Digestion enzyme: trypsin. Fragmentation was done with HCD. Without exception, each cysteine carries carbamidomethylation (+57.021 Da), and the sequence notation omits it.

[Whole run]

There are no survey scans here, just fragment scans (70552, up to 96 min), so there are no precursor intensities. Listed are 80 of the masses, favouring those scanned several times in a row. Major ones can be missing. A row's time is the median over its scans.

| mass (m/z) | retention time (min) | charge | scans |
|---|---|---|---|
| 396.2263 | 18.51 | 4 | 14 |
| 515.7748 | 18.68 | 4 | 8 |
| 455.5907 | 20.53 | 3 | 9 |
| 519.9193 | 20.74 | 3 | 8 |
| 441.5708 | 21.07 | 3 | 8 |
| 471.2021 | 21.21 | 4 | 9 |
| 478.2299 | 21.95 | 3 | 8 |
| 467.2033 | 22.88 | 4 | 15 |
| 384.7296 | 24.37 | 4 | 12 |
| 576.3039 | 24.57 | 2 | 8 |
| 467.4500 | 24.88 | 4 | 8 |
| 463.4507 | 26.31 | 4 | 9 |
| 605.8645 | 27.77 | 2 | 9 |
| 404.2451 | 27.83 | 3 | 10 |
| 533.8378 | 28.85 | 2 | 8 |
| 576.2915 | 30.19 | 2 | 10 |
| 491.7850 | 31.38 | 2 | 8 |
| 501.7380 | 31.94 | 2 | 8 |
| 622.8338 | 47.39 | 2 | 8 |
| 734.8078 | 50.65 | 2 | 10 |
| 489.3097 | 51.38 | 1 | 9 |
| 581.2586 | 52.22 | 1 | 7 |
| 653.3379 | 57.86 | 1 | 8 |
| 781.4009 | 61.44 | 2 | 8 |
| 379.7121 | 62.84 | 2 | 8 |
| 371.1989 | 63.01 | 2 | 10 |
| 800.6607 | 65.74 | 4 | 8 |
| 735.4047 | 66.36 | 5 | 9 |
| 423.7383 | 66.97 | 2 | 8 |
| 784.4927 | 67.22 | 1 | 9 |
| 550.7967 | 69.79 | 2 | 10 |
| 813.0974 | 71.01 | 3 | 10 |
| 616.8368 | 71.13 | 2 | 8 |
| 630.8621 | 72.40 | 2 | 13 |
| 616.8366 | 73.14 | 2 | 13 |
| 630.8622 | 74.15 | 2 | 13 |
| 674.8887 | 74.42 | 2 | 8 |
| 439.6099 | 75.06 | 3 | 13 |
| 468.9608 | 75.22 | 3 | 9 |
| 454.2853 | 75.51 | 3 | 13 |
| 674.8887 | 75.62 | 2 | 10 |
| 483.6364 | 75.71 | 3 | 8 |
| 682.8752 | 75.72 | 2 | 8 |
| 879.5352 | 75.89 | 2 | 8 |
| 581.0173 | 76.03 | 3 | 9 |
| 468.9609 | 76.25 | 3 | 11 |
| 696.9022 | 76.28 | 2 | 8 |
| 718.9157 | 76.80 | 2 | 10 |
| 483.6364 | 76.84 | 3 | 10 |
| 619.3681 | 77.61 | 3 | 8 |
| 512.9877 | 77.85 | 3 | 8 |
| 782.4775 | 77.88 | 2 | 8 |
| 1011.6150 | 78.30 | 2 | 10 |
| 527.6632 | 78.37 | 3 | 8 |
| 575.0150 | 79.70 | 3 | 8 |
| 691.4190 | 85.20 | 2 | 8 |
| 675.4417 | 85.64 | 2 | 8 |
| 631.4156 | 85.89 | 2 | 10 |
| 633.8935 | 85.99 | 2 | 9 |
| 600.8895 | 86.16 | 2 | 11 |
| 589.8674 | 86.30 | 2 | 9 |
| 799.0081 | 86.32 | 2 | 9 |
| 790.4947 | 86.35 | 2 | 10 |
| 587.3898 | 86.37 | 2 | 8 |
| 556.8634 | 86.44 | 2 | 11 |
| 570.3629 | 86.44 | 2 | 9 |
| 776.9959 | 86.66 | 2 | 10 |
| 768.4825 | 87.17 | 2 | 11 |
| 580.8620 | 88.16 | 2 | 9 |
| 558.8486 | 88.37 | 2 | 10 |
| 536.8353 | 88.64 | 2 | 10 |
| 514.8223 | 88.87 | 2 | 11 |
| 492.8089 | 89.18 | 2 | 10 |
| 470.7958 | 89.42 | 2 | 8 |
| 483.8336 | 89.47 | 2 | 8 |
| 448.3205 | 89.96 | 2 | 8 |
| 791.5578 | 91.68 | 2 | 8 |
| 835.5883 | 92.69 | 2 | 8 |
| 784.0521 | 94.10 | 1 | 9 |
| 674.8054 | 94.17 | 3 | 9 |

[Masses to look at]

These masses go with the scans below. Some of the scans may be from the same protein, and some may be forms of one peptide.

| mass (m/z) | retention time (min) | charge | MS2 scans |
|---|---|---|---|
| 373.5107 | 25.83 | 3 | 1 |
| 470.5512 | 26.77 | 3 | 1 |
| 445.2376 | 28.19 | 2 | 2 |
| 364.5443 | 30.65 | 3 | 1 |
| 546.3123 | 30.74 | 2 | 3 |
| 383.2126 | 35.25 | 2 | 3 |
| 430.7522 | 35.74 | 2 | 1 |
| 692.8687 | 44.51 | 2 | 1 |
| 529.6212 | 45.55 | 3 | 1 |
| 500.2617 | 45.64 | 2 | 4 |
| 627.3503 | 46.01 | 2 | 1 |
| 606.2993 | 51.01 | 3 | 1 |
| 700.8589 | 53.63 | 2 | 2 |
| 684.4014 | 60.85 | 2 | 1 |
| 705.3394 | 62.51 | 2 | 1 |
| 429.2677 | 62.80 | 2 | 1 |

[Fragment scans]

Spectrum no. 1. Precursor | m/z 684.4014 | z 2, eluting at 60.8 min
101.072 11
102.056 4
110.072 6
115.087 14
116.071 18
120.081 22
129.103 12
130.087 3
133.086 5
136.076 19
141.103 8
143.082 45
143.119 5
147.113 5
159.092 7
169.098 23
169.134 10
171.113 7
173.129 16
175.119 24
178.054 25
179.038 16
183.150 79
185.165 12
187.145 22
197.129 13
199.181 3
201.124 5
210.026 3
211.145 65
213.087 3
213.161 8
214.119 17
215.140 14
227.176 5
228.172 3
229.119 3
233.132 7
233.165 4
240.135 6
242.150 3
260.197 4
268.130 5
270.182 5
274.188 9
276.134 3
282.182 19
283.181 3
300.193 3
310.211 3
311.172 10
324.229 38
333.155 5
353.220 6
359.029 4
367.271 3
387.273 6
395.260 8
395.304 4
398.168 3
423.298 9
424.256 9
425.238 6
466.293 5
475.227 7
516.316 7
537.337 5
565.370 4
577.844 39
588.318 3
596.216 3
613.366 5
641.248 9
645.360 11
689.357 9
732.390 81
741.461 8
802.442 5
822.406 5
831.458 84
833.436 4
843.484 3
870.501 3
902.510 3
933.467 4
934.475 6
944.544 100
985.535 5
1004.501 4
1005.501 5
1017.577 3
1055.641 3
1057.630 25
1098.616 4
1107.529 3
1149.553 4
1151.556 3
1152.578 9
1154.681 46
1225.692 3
Candidate: AAAPILVSEELVR, secure
Fragment matches: immonium E (102.056), a2+ (115.087), int(AP-CO) (141.103), b2+ (143.082), int(AP) (169.098), y1+ (175.119), int(PI-CO) (183.150), int(LV-CO) (185.165), int(IL-CO) (199.181), int(PI) (211.145), int(LV) (213.161), b3+ (214.119), int(IL) (227.176), int(AAP) (240.135), y2+ (274.188), int(API) (282.182), int(LVS) (300.193), b4+ (311.172), int(PIL) (324.229), int(AAPI) (353.220), y3+ (387.273), int(PILV) (423.298), b5+ (424.256), y4+ (516.316), b6+ (537.337), y10++ (577.844), y11++ (613.366), y5+ (645.360), y6+ (732.390), y7+ (831.458), y8+ (944.544), y9+ (1057.630), y10+ (1154.681)

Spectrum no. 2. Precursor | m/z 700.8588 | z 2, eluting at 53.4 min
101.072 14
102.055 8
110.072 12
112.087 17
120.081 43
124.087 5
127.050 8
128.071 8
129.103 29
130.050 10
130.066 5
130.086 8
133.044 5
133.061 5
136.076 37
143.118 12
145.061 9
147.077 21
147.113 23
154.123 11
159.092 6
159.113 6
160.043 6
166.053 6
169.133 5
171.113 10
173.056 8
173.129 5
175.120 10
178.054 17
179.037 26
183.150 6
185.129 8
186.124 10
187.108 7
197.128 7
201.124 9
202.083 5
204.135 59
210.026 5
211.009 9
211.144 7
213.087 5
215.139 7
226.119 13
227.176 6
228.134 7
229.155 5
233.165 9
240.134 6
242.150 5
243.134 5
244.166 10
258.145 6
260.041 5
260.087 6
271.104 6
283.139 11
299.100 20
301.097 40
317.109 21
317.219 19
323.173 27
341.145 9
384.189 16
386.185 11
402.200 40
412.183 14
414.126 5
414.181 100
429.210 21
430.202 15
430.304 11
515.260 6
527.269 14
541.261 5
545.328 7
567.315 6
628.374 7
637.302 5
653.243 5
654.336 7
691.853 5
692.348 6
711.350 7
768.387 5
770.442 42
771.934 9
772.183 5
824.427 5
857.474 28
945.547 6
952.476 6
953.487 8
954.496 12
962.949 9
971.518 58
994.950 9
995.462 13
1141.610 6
Candidate: N(deam)GSGINSPQDLIGK, secure
Fragment matches: immonium Q (101.072), y1-H2O+ (129.103), y1-NH3+ (130.086), a2+ (145.061), y1+ (147.113), b2+ (173.056), y2-H2O+ (186.124), y2-NH3+ (187.108), int(GSG) (202.083), y2+ (204.135), int(SGI-H2O) (240.134), int(SGI) (258.145), b3+ (260.087), b4-H2O+ (299.100), b4+ (317.109), y3+ (317.219), int(PQD) (341.145), b5-H2O+ (412.183), y4+ (430.304), y5+ (545.328), int(PQDLI) (567.315), parent-H2O++ (691.853), parent-NH3++ (692.348), y7+ (770.442), y8+ (857.474), y9-NH3+ (954.496), y9+ (971.518)

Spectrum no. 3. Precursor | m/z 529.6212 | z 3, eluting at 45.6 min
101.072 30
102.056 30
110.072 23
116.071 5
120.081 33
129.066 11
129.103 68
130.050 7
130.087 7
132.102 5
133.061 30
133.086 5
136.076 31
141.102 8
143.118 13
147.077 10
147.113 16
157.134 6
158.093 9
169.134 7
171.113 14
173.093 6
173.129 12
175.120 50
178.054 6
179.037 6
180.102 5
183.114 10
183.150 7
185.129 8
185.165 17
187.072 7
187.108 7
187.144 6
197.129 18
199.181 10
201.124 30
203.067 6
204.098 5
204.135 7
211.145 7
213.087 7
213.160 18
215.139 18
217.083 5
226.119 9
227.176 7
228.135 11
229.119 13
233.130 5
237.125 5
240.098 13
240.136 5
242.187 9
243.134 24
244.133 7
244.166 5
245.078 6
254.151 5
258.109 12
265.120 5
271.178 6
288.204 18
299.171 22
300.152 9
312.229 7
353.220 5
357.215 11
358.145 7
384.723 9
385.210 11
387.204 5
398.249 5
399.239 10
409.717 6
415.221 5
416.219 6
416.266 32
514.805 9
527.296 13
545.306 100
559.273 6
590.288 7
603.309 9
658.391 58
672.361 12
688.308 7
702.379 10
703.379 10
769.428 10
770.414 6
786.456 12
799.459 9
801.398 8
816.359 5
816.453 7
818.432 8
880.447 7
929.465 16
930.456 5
Candidate: IKDLSDEQIEQLR, secure
Fragment matches: immonium Q (101.072), immonium E (102.056), y1-NH3+ (158.093), y1+ (175.120), b2+ (242.187), y2-NH3+ (271.178), y2+ (288.204), b3+ (357.215), y6-H2O++ (384.723), y6-NH3++ (385.210), y3-H2O+ (398.249), y3-NH3+ (399.239), y3+ (416.266), y4-H2O+ (527.296), y4+ (545.306), y9++ (559.273), y5+ (658.391), b6+ (672.361), y6-NH3+ (769.428), y6+ (786.456), b7+ (801.398), b8+ (929.465)

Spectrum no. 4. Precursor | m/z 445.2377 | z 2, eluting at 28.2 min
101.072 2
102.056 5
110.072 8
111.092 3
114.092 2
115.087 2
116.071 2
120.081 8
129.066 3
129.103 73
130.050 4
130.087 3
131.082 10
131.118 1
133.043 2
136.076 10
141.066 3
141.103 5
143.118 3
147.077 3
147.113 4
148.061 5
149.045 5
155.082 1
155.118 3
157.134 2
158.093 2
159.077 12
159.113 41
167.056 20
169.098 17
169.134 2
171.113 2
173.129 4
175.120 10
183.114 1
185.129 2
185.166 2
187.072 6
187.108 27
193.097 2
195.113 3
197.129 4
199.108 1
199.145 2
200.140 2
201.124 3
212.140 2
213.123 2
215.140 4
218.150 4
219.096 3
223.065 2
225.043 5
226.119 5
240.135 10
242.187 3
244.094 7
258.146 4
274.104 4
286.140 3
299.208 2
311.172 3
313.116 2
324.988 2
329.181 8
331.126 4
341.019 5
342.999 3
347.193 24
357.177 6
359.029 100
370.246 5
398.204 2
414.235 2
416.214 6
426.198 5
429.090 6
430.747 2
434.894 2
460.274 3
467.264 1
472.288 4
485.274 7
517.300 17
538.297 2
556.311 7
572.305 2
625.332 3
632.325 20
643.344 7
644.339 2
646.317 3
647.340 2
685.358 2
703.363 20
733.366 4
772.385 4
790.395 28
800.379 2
Candidate: VSADGLKAE, secure
Fragment matches: immonium E (102.056), y1-H2O+ (130.050), y1+ (148.061), a2+ (159.113), b2-H2O+ (169.098), b2+ (187.108), y2+ (219.096), b3-H2O+ (240.135), int(ADG) (244.094), b3+ (258.146), int(SAD) (274.104), int(DGL) (286.140), int(GLK) (299.208), y3-H2O+ (329.181), int(SADG) (331.126), y3+ (347.193), int(ADGL) (357.177), int(GLKA) (370.246), int(DGLK) (414.235), y4+ (460.274), y5+ (517.300), y6+ (632.325), y7-H2O+ (685.358), y7+ (703.363), y8-H2O+ (772.385), y8+ (790.395)

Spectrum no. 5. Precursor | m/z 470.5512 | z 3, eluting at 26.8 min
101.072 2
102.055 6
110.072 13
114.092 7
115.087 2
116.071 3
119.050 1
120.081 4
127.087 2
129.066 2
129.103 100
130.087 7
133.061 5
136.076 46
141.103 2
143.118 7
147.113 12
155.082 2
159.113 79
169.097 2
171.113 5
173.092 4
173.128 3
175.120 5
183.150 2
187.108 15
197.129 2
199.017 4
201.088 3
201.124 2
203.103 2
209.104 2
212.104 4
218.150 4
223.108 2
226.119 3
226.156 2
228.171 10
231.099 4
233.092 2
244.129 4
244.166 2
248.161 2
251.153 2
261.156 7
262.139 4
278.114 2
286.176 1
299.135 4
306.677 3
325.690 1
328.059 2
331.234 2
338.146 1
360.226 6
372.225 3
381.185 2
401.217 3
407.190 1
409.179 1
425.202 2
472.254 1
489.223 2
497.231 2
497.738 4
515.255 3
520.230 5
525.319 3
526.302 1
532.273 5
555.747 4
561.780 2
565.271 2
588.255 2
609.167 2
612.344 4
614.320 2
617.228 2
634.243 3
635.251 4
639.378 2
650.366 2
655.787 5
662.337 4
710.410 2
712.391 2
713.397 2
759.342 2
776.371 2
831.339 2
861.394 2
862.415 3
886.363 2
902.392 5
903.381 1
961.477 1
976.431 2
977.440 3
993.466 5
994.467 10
Candidate: VAEAHAENYYDK, secure
Fragment matches: immonium E (102.055), immonium H (110.072), y1-H2O+ (129.103), y1-NH3+ (130.087), immonium Y (136.076), a2+ (143.118), y1+ (147.113), b2+ (171.113), y2-H2O+ (244.129), y2+ (262.139), int(EAH) (338.146), y3-H2O+ (407.190), y3+ (425.202), y8++ (520.230), y9++ (555.747), y11++ (655.787), y7+ (902.392)

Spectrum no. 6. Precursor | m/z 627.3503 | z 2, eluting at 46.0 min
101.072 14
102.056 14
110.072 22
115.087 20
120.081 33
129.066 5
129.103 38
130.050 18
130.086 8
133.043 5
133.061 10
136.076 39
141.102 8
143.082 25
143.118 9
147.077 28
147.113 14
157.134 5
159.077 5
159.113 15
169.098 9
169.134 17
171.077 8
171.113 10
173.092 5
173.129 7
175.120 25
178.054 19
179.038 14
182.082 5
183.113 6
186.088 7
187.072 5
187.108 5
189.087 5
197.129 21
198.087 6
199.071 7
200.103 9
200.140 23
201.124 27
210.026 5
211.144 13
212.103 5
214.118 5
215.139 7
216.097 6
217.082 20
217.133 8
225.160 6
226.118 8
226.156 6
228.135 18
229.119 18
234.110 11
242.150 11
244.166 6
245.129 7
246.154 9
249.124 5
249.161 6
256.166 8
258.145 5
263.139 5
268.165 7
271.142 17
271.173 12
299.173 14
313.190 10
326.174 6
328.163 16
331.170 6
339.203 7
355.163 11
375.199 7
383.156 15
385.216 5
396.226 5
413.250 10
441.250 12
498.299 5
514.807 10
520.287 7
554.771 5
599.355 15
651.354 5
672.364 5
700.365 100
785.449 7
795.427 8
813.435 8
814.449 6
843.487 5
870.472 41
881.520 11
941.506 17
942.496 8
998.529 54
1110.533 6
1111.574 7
Candidate: AAIGAGLPVEEAR, secure
Fragment matches: immonium E (102.056), a2+ (115.087), b2+ (143.082), y1+ (175.120), int(GAG) (186.088), int(AIG) (242.150), y2+ (246.154), b3+ (256.166), int(GLP) (268.165), int(IGAG) (299.173), b4+ (313.190), int(PVE) (326.174), int(AGLP) (339.203), y3+ (375.199), a6+ (413.250), b6+ (441.250), y6+ (700.365), y7-H2O+ (795.427), y8+ (870.472), y9+ (941.506), y10+ (998.529)

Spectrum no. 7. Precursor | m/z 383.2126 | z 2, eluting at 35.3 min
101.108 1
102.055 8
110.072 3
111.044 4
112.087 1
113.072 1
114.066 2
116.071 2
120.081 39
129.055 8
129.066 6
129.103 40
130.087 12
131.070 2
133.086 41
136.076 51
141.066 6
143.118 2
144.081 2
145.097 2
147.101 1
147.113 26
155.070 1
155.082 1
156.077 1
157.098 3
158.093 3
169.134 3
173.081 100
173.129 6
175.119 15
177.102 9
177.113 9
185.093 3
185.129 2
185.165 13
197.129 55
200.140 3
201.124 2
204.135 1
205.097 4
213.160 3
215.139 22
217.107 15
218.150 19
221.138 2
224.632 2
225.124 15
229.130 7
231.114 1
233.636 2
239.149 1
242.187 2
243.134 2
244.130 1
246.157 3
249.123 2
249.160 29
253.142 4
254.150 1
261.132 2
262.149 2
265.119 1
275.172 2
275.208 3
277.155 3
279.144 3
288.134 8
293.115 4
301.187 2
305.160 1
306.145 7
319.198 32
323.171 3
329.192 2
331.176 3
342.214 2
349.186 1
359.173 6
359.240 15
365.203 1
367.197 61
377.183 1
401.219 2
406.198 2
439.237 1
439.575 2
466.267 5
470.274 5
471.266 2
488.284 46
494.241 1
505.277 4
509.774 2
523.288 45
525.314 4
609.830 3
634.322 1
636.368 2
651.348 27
Candidate: ELGFTAK, secure
Fragment matches: immonium K (101.108), a1+ (102.055), immonium F (120.081), y1-H2O+ (129.103), y1-NH3+ (130.087), y1+ (147.113), y2-H2O+ (200.140), y2-NH3+ (201.124), a2+ (215.139), y2+ (218.150), y4-H2O++ (224.632), b2-H2O+ (225.124), y4++ (233.636), b2+ (243.134), y5-H2O++ (253.142), y5++ (262.149), int(GFT-H2O) (288.134), y3-H2O+ (301.187), int(GFT) (306.145), y3+ (319.198), int(GFTA) (377.183), y4+ (466.267), y5-H2O+ (505.277), y5+ (523.288), y6+ (636.368)

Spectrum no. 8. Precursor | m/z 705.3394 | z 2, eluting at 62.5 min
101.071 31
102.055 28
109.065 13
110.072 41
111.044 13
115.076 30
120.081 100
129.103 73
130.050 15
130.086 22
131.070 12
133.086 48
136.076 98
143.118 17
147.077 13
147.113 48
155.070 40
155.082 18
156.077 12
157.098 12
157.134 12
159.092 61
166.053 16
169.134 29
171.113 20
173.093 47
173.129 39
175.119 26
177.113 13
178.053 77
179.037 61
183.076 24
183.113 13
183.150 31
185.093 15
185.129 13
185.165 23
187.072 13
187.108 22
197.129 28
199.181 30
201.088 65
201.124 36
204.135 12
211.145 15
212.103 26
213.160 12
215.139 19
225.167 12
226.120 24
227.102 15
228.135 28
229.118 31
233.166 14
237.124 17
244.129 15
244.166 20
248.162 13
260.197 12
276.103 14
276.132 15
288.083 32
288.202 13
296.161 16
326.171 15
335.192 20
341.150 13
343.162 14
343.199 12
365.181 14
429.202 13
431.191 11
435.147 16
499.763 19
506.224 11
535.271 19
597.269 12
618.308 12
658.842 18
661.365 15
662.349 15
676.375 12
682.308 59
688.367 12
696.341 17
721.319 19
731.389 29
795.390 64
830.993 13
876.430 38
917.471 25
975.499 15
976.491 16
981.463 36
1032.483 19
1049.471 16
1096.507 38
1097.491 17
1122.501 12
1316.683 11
Candidate: EALDWLM(ox)AESTK, secure
Fragment matches: a1+ (102.055), y1-H2O+ (129.103), y1-NH3+ (130.086), y1+ (147.113), immonium W (159.092), a2+ (173.093), b2-H2O+ (183.076), b2+ (201.088), y2+ (248.162), b3-H2O+ (296.161), y3+ (335.192), b4+ (429.202), y5+ (535.271), b5-H2O+ (597.269), y6-CH4SO+ (618.308), y6+ (682.308), parent-H2O++ (696.341), y7+ (795.390), y8-CH4SO+ (917.471), y8+ (981.463), y9+ (1096.507)

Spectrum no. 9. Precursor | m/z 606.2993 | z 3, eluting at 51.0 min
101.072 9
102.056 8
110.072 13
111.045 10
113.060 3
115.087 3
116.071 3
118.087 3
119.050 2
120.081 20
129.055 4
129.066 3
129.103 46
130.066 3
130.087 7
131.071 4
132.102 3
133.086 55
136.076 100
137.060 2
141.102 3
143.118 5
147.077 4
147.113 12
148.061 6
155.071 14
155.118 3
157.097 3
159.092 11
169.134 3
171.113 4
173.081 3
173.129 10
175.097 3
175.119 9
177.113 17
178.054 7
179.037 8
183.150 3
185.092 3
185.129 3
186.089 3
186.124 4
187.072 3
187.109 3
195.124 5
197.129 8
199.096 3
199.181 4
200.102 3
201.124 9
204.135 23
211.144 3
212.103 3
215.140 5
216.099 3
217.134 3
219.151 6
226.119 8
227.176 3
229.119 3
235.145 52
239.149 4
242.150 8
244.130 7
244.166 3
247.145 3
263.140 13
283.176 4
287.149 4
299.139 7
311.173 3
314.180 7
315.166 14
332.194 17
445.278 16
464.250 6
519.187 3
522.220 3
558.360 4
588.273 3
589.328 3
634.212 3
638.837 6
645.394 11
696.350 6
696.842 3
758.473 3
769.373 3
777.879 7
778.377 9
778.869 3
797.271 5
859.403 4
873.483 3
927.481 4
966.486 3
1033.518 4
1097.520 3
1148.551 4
Candidate: VYYDKDCDLSIIQGK, secure
Fragment matches: immonium Q (101.072), y1-H2O+ (129.103), y1-NH3+ (130.087), immonium Y (136.076), y1+ (147.113), y2-H2O+ (186.124), y2-NH3+ (187.109), y2+ (204.135), a2+ (235.145), b2+ (263.140), y3-NH3+ (315.166), y3+ (332.194), y4+ (445.278), int(DKDC) (519.187), int(YDKD) (522.220), y5+ (558.360), y11++ (638.837), y6+ (645.394), y12++ (696.350), y7+ (758.473), y13-NH3++ (769.373), y13++ (777.879), y13++ isotope (778.377), y14++ (859.403), y9+ (1033.518), y10+ (1148.551)

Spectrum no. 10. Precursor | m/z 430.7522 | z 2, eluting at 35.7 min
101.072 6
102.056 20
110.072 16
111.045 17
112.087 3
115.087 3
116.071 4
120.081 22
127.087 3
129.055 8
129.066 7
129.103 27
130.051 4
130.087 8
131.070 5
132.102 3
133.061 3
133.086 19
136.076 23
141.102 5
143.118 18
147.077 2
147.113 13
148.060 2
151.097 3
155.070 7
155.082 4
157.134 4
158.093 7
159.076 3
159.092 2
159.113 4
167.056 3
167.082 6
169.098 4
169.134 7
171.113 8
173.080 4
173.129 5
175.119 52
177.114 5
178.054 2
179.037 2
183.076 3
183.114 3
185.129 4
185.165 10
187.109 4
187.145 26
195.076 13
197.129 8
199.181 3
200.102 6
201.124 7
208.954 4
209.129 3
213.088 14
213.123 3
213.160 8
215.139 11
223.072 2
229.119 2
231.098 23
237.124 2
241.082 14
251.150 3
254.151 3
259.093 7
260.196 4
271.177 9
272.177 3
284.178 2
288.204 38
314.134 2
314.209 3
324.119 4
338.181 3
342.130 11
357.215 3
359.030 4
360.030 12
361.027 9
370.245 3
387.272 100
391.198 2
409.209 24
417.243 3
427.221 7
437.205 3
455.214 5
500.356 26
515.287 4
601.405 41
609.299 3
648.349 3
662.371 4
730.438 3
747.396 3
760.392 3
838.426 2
Candidate: EETIVIR as its M+1 isotope, secure
Fragment matches: a1+ (102.056), immonium R-NH3 (112.087), y1-NH3+ (158.093), y1+ (175.119), int(IV-CO) (185.165), int(TI-CO) (187.145), int(TI-H2O) (197.129), int(IV) (213.160), int(TI) (215.139), a2+ (231.098), b2-H2O+ (241.082), b2+ (259.093), y2-NH3+ (271.177), y2+ (288.204), int(TIV) (314.209), b3-H2O+ (342.130), y6-NH3++ (357.215), y3-NH3+ (370.245), y3+ (387.272), b4-H2O+ (455.214), y4+ (500.356), y5+ (601.405)

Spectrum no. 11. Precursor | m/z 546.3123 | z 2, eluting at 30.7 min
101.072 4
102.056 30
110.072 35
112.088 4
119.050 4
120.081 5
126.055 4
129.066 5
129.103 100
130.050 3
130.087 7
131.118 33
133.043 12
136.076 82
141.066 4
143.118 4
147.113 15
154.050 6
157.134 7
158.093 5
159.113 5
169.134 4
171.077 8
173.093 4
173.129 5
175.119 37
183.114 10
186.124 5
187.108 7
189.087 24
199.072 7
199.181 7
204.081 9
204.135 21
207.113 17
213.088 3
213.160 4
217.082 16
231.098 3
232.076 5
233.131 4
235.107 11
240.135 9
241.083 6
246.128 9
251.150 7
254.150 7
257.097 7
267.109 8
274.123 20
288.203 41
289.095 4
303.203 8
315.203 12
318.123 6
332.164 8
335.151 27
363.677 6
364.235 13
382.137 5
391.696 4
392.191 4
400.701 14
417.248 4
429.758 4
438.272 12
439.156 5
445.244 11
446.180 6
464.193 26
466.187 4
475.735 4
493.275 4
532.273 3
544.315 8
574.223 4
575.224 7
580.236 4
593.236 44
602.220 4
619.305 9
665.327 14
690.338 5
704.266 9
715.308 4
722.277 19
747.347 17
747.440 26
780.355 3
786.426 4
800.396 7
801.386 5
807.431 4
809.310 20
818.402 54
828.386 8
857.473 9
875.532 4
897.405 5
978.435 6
Candidate: SEKPYALVGK, secure
Fragment matches: immonium E (102.056), y1-H2O+ (129.103), y1-NH3+ (130.087), immonium Y (136.076), y1+ (147.113), y2-H2O+ (186.124), y2-NH3+ (187.108), a2+ (189.087), b2-H2O+ (199.072), y2+ (204.135), b2+ (217.082), y3+ (303.203), y8-NH3++ (429.758), y8++ (438.272), y7+ (747.440), y8+ (875.532)

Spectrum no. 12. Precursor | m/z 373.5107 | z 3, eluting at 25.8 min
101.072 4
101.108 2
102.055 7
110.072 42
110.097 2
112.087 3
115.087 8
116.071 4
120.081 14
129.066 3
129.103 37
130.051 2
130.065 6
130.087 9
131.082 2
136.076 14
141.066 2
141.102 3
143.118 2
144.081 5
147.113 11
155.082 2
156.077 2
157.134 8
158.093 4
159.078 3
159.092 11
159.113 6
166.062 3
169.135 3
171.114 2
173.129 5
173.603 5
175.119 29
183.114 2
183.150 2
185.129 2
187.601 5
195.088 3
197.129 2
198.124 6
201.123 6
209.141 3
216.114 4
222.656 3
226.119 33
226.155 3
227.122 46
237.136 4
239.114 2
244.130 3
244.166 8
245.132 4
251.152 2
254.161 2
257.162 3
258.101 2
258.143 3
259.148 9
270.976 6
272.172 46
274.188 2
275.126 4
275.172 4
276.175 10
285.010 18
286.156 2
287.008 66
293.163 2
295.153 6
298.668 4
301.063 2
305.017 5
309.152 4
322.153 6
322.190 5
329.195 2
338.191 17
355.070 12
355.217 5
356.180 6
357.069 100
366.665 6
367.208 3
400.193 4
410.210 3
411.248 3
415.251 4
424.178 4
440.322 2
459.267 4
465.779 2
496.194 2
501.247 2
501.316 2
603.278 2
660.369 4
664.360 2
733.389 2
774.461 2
Candidate: HVHGWDDPR, secure
Fragment matches: immonium H (110.072), immonium R-NH3 (112.087), y1-NH3+ (158.093), immonium W (159.092), y1+ (175.119), b3++ (187.601), a2+ (209.141), b4++ (216.114), b2+ (237.136), y2-H2O+ (254.161), y2+ (272.172), b5++ (309.152), b3-H2O+ (356.180), b6++ (366.665), b7++ (424.178), int(HGWD) (496.194)

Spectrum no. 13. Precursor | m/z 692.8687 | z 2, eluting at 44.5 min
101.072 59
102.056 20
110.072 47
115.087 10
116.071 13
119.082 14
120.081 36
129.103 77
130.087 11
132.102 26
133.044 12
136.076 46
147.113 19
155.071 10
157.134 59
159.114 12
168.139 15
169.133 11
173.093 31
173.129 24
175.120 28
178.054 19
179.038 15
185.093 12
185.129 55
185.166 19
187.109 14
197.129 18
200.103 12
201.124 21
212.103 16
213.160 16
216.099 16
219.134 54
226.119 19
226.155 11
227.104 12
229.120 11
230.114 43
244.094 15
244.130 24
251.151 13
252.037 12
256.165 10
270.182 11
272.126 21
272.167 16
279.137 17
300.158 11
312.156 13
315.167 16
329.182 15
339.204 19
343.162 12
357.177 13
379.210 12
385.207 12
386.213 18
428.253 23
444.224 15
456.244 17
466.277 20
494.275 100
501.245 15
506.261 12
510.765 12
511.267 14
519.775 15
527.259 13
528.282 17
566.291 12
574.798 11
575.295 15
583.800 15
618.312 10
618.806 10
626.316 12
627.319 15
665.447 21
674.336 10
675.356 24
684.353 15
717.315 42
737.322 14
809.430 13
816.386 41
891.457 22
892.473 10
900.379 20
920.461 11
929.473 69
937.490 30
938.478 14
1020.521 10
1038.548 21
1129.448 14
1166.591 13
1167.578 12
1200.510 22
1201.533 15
Candidate: LADGVLVTDDNPR, probable
Fragment matches: a2+ (157.134), y1+ (175.120), b2+ (185.129), int(ADG) (244.094), int(GVL) (270.182), int(DGV) (272.126), y2+ (272.167), b3+ (300.158), a4+ (329.182), int(ADGV) (343.162), b4+ (357.177), int(DGVL) (385.207), y3+ (386.213), a5+ (428.253), b5+ (456.244), y4+ (501.245), y9-NH3++ (506.261), y12-H2O++ (627.319), parent-NH3++ (684.353), y6+ (717.315), y7+ (816.386), y8+ (929.473)

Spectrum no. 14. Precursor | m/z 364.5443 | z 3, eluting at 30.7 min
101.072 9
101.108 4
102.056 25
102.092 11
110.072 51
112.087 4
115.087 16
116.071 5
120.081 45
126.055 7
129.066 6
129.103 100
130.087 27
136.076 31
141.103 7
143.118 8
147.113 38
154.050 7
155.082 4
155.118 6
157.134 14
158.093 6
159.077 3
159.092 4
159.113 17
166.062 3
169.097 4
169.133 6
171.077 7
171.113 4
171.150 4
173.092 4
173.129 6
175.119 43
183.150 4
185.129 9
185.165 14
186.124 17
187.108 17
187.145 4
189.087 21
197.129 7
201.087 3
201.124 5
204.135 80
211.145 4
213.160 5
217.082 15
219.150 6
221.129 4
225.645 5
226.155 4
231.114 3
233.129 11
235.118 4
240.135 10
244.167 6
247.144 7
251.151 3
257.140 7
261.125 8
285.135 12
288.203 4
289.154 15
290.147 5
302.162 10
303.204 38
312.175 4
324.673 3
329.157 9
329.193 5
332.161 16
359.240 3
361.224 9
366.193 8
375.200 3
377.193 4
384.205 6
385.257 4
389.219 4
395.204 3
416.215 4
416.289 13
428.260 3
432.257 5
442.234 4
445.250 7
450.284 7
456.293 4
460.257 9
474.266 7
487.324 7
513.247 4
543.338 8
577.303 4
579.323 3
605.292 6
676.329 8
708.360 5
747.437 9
The same neutral mass as scan 11, in a different charge state and at about the same time. The peaks in common include scan 11's b2+, y1+, y2+, y3+ and y7+.
Candidate: SEKPYALVGK, secure
Fragment matches: immonium K (101.108), immonium E (102.056), y1-H2O+ (129.103), y1-NH3+ (130.087), immonium Y (136.076), y1+ (147.113), b3++ (173.092), y2-H2O+ (186.124), y2-NH3+ (187.108), a2+ (189.087), y2+ (204.135), b2+ (217.082), y5++ (244.167), y3+ (303.204), int(PYA) (332.161), int(KPY) (389.219), b7++ (395.204), y4+ (416.289), b4+ (442.234), int(KPYA) (460.257), y5+ (487.324), a5+ (577.303), b5+ (605.292), b6+ (676.329), y7+ (747.437)

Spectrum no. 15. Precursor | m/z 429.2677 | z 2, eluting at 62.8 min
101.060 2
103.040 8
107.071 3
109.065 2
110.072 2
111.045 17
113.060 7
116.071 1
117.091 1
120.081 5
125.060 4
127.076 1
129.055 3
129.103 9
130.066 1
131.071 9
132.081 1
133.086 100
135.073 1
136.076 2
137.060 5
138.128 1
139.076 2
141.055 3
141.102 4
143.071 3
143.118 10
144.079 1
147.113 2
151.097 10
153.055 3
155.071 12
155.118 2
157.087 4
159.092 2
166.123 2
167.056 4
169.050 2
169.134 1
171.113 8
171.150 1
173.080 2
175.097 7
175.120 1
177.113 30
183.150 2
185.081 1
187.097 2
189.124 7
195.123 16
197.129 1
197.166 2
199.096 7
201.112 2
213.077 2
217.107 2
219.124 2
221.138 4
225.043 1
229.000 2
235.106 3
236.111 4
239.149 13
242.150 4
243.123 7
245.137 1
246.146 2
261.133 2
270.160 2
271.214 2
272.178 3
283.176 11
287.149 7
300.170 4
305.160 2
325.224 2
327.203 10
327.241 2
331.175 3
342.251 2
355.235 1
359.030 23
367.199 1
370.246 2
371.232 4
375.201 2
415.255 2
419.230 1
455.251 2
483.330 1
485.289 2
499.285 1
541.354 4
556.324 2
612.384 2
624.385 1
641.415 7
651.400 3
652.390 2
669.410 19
Candidate: no confident match

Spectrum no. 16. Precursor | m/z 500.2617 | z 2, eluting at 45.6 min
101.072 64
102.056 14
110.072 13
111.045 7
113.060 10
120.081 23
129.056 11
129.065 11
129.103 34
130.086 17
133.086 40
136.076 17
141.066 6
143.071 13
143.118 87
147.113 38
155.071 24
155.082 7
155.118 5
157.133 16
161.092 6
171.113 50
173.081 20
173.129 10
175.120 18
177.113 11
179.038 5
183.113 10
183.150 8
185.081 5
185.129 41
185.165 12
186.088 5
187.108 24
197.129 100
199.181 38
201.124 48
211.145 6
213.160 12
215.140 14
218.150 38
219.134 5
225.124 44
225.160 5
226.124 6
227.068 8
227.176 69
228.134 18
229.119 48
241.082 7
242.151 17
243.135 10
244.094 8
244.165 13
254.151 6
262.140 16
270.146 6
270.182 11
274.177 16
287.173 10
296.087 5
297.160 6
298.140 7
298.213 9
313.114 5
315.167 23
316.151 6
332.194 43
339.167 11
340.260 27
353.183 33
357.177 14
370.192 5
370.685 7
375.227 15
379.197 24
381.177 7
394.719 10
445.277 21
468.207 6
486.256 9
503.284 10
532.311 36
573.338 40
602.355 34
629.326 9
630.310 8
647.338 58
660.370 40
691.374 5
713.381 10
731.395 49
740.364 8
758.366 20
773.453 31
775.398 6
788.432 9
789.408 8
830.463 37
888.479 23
Candidate: (pyro)-QLQDSLNAK, secure
Fragment matches: immonium Q (101.072), y1-H2O+ (129.103), y1-NH3+ (130.086), y1+ (147.113), a2+ (197.129), y2-NH3+ (201.124), y2+ (218.150), b2+ (225.124), int(DSL-H2O) (298.140), y3-NH3+ (315.167), int(DSL) (316.151), y3+ (332.194), b3+ (353.183), int(LQD) (357.177), y7-H2O++ (379.197), y4+ (445.277), b4+ (468.207), y5+ (532.311), y6-H2O+ (629.326), y6-NH3+ (630.310), y6+ (647.338), y7-NH3+ (758.366), y7+ (775.398), y8+ (888.479)

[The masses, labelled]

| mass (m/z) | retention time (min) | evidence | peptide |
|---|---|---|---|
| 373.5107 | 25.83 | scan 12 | HVHGWDDPR |
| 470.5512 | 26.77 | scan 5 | VAEAHAENYYDK |
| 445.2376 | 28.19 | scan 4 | VSADGLKAE |
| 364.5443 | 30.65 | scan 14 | SEKPYALVGK |
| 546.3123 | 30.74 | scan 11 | SEKPYALVGK |
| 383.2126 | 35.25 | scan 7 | ELGFTAK |
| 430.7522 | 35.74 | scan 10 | EETIVIR as its M+1 isotope |
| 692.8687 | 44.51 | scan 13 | LADGVLVTDDNPR |
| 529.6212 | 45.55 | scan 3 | IKDLSDEQIEQLR |
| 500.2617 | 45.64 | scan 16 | (pyro)-QLQDSLNAK |
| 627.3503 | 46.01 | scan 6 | AAIGAGLPVEEAR |
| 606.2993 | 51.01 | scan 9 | VYYDKDCDLSIIQGK |
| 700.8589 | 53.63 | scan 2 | N(deam)GSGINSPQDLIGK |
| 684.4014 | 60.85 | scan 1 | AAAPILVSEELVR |
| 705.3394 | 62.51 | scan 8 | EALDWLM(ox)AESTK |
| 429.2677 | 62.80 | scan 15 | unassigned |